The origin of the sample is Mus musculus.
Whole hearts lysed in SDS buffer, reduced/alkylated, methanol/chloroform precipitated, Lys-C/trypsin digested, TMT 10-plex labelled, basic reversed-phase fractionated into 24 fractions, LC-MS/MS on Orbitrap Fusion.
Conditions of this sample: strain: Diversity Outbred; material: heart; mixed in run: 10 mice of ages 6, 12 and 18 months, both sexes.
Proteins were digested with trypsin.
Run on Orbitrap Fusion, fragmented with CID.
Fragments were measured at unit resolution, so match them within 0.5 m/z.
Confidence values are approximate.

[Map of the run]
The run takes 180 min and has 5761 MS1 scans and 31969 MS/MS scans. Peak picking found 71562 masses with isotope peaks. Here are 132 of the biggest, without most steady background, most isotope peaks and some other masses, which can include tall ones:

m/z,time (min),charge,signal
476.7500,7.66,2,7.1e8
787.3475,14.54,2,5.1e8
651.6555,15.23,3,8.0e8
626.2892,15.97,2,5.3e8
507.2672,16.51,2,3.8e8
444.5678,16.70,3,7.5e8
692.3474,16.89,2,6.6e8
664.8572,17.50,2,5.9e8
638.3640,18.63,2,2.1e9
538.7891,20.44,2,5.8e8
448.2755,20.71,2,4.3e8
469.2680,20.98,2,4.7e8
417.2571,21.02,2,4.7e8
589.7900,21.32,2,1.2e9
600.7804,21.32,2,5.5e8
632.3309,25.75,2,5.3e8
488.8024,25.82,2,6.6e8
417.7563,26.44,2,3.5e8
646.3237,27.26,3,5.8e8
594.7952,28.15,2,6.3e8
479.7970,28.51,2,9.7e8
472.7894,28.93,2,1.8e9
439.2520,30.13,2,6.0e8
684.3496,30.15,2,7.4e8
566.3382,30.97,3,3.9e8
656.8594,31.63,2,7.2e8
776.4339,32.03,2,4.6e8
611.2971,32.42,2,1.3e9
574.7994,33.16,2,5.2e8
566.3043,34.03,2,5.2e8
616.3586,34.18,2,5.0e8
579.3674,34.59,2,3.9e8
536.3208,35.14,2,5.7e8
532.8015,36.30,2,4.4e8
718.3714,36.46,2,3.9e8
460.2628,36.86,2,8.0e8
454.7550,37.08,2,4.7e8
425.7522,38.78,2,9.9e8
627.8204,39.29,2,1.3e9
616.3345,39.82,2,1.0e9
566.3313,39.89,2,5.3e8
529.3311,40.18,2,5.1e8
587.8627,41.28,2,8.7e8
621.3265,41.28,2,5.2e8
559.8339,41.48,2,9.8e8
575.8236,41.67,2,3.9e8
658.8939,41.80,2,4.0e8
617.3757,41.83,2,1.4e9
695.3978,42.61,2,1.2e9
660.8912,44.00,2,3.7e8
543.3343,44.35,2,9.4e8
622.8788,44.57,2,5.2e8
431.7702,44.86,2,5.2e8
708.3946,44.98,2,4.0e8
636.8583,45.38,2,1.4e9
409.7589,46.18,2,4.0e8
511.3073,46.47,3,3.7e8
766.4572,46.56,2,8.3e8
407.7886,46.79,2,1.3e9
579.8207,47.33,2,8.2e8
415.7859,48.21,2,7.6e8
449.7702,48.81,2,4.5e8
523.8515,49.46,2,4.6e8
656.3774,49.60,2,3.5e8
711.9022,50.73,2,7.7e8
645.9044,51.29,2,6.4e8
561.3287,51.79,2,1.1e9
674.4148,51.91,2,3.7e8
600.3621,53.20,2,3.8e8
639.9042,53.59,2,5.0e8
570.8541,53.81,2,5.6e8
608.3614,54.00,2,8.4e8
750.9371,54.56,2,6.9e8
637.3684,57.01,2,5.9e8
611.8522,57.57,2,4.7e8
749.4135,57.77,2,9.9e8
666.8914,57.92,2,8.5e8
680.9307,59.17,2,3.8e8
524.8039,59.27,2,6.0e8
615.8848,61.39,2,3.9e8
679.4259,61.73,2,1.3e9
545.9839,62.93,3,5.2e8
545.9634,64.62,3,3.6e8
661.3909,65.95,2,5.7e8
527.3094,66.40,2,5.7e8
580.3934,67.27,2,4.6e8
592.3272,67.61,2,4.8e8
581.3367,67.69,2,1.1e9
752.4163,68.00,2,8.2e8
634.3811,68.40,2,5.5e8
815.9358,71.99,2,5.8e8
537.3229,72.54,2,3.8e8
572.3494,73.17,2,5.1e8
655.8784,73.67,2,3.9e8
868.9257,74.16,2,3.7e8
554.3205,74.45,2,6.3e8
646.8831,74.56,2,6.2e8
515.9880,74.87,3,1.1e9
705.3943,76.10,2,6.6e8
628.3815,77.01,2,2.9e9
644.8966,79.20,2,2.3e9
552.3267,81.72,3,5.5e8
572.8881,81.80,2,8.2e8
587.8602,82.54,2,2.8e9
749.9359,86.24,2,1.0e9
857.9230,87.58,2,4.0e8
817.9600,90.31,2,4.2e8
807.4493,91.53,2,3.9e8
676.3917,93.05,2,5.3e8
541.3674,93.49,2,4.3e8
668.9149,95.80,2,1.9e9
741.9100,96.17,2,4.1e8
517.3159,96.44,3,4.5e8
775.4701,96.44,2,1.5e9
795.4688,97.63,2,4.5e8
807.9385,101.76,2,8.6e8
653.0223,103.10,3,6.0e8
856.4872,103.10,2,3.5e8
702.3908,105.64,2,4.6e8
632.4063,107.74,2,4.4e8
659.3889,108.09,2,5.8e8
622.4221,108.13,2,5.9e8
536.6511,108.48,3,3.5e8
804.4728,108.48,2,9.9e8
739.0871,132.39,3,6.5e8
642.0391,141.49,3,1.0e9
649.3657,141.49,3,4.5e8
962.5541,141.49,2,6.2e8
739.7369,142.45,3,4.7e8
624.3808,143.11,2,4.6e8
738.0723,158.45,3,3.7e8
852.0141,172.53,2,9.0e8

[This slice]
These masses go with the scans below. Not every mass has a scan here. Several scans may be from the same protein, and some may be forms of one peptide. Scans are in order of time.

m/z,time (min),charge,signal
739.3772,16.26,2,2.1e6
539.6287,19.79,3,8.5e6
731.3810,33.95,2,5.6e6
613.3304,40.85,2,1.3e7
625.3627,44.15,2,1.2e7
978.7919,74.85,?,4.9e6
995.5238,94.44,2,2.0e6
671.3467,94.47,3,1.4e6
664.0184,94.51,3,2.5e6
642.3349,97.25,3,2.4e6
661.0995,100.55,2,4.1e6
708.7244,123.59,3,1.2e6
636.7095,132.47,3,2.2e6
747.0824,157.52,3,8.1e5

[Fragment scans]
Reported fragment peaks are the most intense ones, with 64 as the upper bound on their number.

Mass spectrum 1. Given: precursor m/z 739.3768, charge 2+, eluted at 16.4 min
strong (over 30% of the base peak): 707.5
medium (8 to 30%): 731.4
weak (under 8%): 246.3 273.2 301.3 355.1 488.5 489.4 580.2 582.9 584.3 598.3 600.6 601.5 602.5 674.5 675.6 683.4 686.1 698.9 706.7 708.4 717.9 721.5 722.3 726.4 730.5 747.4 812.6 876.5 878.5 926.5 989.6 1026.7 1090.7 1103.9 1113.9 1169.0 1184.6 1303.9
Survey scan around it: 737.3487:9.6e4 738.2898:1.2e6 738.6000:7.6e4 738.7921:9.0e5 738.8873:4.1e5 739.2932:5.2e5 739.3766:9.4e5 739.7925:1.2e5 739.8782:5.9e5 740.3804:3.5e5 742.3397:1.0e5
Peptide candidates:
1. (tmt)-ASTIEM(ox)PQQ(deam)AR, probability 80%
2. (tmt)-ASTIEM(ox)PQ(deam)QAR, probability 15%
From: Phospholamban (Pln, P61014)
Fragment assignments (best match): y2 (246.3); y5 (600.6); y5 M+1 (601.5); b4 (602.5); b5 (731.4); y6 (747.4); b6 (878.5); b10 (1303.9)

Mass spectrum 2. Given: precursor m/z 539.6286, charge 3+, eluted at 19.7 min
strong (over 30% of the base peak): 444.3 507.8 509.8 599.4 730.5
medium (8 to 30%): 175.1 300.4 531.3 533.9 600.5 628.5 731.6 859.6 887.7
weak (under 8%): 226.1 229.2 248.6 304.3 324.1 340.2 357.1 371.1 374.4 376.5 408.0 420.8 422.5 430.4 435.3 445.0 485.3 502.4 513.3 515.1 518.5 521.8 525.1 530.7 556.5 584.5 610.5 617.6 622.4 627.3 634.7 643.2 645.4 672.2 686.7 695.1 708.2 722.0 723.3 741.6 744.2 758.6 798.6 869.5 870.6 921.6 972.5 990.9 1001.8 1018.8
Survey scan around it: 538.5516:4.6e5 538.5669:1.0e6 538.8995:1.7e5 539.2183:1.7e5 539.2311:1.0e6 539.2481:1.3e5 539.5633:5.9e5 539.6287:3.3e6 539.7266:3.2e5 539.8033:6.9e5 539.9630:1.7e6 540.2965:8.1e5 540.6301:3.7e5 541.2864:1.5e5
Peptide candidates:
1. (tmt)-RASTIEMPQQAR, probability 99%
From: Phospholamban (Pln, P61014)
Fragment assignments: y1 (175.1); y5++ (300.4); y3 (374.4); y7++ (430.4); b6++ (444.3); y4 (502.4); b7++ (509.8); precursor-H2O+++ (533.9); y5 (599.4); y5 M+1 (600.5); b9++ (622.4); b4-NH3 (628.5); b4 (645.4); b11++ (722.0); y6 (730.5); y6 M+1 (731.6); b5-NH3 (741.6); b5 (758.6); y7 (859.6); b6 (887.7); y8 (972.5); b7 (1018.8)

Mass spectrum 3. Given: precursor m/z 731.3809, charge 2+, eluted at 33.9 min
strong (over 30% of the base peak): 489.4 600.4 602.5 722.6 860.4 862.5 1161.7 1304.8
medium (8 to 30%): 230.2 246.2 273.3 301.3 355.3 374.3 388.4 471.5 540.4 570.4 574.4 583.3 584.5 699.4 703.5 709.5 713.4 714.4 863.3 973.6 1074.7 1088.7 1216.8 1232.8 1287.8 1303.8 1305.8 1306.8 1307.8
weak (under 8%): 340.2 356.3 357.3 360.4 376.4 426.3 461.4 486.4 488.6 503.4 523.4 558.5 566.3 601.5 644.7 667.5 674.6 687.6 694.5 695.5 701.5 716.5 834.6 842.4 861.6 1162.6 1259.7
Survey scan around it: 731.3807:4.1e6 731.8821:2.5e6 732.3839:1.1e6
Peptide candidates:
1. (tmt)-ASTIEMPQ(deam)QAR, probability 98%
From: Phospholamban (Pln, P61014)
Fragment assignments: y2 (246.2); a1 (273.3); b1 (301.3); y3-NH3 (357.3); a2 (360.4); y3 (374.3); b2 (388.4); a3 (461.4); b3-H2O (471.5); y4-NH3 (486.4); b3 (489.4); y4 (503.4); y5-NH3 (583.3); y5 (600.4); y5 M+1 (601.5); b4 (602.5); precursor-H2O++ (722.6); a6 (834.6); y7-H2O (842.4); y7 (860.4); y7 M+1 (861.6); b6 (862.5); b6 M+1 (863.3); y8 (973.6); y9 (1074.7); b8 (1088.7); y10 (1161.7); y10 M+1 (1162.6); b9 (1216.8); a10 (1259.7); b10 (1287.8)

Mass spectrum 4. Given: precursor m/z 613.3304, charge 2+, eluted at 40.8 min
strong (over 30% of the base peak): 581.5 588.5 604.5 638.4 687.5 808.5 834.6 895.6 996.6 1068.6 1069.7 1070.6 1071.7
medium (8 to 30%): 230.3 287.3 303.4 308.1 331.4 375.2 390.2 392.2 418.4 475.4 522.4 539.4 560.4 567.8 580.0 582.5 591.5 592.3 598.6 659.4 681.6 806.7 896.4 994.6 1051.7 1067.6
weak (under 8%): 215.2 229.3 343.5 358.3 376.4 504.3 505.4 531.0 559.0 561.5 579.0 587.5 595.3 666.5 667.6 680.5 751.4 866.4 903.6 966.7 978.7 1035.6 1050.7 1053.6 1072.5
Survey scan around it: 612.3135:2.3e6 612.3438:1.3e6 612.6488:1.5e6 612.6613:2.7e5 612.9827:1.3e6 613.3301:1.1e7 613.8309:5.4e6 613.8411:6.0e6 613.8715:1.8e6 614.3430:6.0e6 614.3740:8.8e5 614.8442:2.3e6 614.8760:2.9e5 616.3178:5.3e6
Peptide candidates:
1. (tmt)-TSGIVFC(cam)GR, probability 99%
From: NK13 (Serpinb6b, O08804)
Fragment assignments: y2-NH3 (215.2); a1 (303.4); b1 (331.4); y3-NH3 (375.2); a2 (390.2); y3 (392.2); b2 (418.4); b3 (475.4); y4-NH3 (522.4); y4 (539.4); b4 (588.5); precursor-H2O++ (604.5); y5 (638.4); b5 (687.5); y6 (751.4); y7 (808.5); b6 (834.6); y8 (895.6); a7 (966.7); b7 (994.6); b8 (1051.7)

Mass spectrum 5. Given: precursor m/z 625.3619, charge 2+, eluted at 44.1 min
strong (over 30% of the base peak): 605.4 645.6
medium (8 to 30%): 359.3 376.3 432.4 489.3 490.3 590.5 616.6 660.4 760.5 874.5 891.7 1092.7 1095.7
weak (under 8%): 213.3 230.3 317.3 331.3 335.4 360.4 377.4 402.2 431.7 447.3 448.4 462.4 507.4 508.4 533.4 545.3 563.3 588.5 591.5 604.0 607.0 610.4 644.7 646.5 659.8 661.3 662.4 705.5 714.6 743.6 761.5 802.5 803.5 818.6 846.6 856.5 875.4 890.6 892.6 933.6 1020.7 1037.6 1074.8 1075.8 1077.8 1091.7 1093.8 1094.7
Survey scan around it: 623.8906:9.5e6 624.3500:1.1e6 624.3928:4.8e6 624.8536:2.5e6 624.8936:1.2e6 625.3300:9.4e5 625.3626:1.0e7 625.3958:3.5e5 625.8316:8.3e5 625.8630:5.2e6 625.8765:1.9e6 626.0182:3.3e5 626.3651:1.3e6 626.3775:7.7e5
Peptide candidates:
1. (tmt)-EMN(deam)GVLK(tmt), probability 95%
From: Malonyl-CoA decarboxylase, mitochondrial (Mlycd, Q99J39)
Fragment assignments: a1 (331.3); b1 (359.3); b1 M+1 (360.4); y1 (376.3); y1 M+1 (377.4); y2 (489.3); b2 (490.3); y3 (588.5); b3 (605.4); precursor-H2O++ (616.6); y4 (645.6); y4 M+1 (646.5); b4 (662.4); y5 (760.5); b6 (874.5); b6 M+1 (875.4); y6 (891.7); y6 M+1 (892.6)

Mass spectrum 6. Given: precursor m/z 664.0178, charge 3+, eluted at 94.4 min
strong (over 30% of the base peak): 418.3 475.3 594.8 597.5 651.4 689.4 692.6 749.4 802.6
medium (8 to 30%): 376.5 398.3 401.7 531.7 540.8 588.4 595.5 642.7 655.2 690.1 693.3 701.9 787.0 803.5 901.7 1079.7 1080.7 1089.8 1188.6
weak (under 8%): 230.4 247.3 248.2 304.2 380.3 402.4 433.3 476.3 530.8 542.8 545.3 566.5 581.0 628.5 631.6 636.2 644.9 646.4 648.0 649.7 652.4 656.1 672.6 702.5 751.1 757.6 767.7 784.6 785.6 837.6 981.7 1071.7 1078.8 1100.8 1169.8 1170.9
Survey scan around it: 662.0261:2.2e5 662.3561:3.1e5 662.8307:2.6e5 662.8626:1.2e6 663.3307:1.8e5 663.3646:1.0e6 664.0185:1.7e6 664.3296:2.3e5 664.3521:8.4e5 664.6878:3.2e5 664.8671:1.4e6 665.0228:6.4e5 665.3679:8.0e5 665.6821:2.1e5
Peptide candidates:
1. (tmt)-GYELPDGQVITIGNER, probability 99%
From: Cytoskeletal beta-actin (Actb, O89054)
Fragment assignments: y2 (304.2); y3 (418.3); y4 (475.3); y4 M+1 (476.3); y5 (588.4); b9++ (594.8); b10-H2O++ (642.7); b10++ (651.4); y6 (689.4); b4 (692.6); b11-H2O++ or b11-NH3++ (693.3); b11++ (701.9); b12-H2O++ (749.4); b13++ (787.0); y7 (802.6); y7 M+1 (803.5); y8 (901.7); b8-H2O (1071.7); b8 (1089.8); b9 (1188.6)

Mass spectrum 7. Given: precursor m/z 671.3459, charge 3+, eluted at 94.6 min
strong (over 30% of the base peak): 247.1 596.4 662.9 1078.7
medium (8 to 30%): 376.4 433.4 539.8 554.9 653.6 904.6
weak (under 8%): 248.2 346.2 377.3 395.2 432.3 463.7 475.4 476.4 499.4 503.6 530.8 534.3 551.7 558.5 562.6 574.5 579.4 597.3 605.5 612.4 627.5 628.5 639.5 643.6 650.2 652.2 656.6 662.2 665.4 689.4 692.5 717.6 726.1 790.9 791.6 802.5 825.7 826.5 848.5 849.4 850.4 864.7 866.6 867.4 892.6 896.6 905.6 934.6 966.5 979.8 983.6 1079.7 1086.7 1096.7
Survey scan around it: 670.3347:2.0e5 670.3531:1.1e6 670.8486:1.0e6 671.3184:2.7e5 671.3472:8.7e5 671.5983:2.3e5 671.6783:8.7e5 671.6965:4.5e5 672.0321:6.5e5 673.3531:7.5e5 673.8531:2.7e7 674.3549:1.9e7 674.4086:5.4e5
Peptide candidates:
1. (tmt)-GYELPDGQVITIGNER + a sodium ion in place of a proton (+21.982 Da) (site open), probability 40%
From: Cytoskeletal beta-actin (Actb, O89054), if the peptide is right
Fragment assignments: b2-H2O (432.3); y4 (475.4); b3 (579.4); b10-H2O++ (653.6); b4 (692.5); y13++ (717.6)

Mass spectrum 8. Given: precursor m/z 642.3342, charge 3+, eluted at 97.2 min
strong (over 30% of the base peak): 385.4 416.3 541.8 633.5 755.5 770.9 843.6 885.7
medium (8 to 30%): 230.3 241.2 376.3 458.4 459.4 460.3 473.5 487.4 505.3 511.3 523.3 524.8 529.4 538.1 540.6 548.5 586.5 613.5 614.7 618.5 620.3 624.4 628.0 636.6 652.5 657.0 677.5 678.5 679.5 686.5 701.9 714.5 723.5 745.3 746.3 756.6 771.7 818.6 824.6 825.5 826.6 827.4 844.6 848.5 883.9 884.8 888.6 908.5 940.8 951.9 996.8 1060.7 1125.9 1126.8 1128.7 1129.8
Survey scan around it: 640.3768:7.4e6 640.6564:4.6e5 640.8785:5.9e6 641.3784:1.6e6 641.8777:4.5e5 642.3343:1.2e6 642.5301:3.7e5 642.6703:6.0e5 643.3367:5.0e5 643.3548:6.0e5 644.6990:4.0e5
Peptide candidates:
1. (tmt)-ADAVQEATFQVELPR, carrying a sodium ion in place of a proton (+21.982 Da) at an undetermined site, probability 90%
From: Inter alpha-trypsin inhibitor, heavy chain 4 (Itih4, A6X935)
Fragment assignments: y3 (385.4); b2 (416.3); a3 (459.4); b3 (487.4); b4 (586.5); y5 (613.5); precursor-H2O+++ (636.6); b10++ (657.0); b5 (714.5); y6-H2O (723.5); y13++ (755.5); b12++ (770.9); b13++ (827.4); b6-NH3 (848.5); y7 (888.6); y9 (1060.7)

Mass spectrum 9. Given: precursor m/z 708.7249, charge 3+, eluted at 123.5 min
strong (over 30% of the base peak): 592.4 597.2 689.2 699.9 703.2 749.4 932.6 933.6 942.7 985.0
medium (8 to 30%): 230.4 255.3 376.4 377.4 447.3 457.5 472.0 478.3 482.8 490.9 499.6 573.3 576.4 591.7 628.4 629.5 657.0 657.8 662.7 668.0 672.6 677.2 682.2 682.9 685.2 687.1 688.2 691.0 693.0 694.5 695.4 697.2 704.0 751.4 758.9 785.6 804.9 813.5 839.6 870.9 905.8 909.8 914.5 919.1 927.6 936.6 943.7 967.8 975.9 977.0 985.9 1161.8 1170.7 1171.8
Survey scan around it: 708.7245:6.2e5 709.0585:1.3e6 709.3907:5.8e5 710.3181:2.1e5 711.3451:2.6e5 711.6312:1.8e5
Peptide candidates:
1. (tmt)-LREGQEVEFLVTSLPR and a sodium ion in place of a proton (+21.982 Da), position not fixed by the fragments, probability 90%
From: Laminin subunit beta-2 (Lamb2, Q61292)
Fragment assignments: y5 (573.3); b8++ (597.2); b3 (628.4); y6 (672.6); precursor-H2O+++ (703.2); y7 (785.6); b5 or y14++ (813.5); a6 or y8-H2O (914.5); y8 (932.6); y8 M+1 (933.6); b6 (942.7); b6 M+1 (943.7); b15++ (975.9)

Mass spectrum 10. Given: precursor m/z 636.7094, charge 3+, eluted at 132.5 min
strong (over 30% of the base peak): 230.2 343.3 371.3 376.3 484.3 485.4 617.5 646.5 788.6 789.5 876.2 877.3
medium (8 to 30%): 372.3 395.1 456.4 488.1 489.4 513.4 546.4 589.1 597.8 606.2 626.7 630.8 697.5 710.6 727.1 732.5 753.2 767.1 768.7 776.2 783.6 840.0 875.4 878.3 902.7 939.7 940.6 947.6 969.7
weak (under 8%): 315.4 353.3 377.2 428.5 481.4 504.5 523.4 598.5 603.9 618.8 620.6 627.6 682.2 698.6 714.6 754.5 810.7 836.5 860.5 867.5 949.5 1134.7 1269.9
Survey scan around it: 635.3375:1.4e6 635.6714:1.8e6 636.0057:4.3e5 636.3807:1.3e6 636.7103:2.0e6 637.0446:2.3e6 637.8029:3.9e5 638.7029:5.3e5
Peptide candidates:
1. (tmt)-ILGLAIESQDAGIK(tmt) plus a sodium ion in place of a proton (+21.982 Da), site not determined, probability 90%
From: Synaptosomal-associated protein 23 (Snap23, O09044)
Fragment assignments: a1 (315.4); b1 (343.3); y1 (376.3); y1 M+1 (377.2); a2 (428.5); b2 (456.4); b7++ (481.4); a3 (485.4); y2 (489.4); b3 (513.4); y3 (546.4); b9++ (589.1); a4 (598.5); y4 (617.5); precursor-H2O+++ (630.8); b10++ (646.5); b11++ (682.2); b5 (697.5); b12++ (710.6); y5-H2O (714.6); y12++ (727.1); y5 (732.5); b13++ (767.1); y13++ (783.6); b6 (810.7); y6 (860.5); y7 (947.6)

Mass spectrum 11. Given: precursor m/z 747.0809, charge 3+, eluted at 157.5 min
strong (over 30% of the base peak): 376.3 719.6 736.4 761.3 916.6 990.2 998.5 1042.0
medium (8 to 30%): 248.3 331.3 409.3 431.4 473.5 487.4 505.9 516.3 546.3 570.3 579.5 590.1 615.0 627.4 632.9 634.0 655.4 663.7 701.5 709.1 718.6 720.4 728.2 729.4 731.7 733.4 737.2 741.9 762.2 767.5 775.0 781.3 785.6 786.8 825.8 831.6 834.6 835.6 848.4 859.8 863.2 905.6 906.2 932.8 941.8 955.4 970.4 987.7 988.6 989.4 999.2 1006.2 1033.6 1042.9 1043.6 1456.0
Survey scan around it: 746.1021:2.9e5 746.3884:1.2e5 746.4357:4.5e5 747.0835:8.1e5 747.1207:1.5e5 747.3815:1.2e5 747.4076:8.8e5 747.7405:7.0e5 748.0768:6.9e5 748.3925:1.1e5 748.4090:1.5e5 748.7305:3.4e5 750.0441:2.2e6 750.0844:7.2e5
Peptide candidates:
1. (tmt)-TVGVNNPVFLLDEVDK(tmt) and a sodium ion in place of a proton (+21.982 Da), position not fixed by the fragments, probability 40%
From: Lon protease homolog 2, peroxisomal (Lonp2, Q9DBN5), if the peptide is right
Fragment assignments: b1 (331.3); y1 (376.3); b3 (487.4); b8++ (505.9); b9-H2O++ (570.3); b9++ (579.5); y4-H2O (701.5); y4 (719.6); y4 M+1 (720.4); b12++ (761.3); b13++ (825.8); y14++ (905.6); b15++ (932.8); y15++ (955.4)

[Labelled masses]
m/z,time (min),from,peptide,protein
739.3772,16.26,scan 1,(tmt)-ASTIEM(ox)PQQ(deam)AR (site uncertain),Pln
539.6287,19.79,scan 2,(tmt)-RASTIEMPQQAR,Pln
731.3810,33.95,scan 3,(tmt)-ASTIEMPQ(deam)QAR,Pln
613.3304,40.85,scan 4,(tmt)-TSGIVFC(cam)GR,Serpinb6b
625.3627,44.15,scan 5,(tmt)-EMN(deam)GVLK(tmt),Mlycd
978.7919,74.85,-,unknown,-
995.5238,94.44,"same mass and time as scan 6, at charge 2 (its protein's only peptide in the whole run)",(tmt)-GYELPDGQVITIGNER,Actb (rests on one peptide)
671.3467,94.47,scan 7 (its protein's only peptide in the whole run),(tmt)-GYELPDGQVITIGNER with a sodium ion in place of a proton (+21.982 Da); the site is not settled (only a guess),"Actb, if the peptide is right (rests on one peptide)"
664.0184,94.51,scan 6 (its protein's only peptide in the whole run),(tmt)-GYELPDGQVITIGNER,Actb (rests on one peptide)
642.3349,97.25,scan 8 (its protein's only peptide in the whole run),"(tmt)-ADAVQEATFQVELPR, carrying a sodium ion in place of a proton (+21.982 Da) at an undetermined site",Itih4 (rests on one peptide)
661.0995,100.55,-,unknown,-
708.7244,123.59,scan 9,(tmt)-LREGQEVEFLVTSLPR with a sodium ion in place of a proton (+21.982 Da) (unlocalised),Lamb2
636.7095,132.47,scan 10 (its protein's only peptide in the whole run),(tmt)-ILGLAIESQDAGIK(tmt) with a sodium ion in place of a proton (+21.982 Da) (unlocalised),Snap23 (rests on one peptide)
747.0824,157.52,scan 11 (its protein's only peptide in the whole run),(tmt)-TVGVNNPVFLLDEVDK(tmt) + a sodium ion in place of a proton (+21.982 Da) (site open) (only a guess),"Lonp2, if the peptide is right (rests on one peptide)"

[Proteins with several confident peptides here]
- Scans 1, 2 and 3: 2 peptides of Phospholamban (Pln, P61014). These scans cover residues 14-25 of its 52 residues.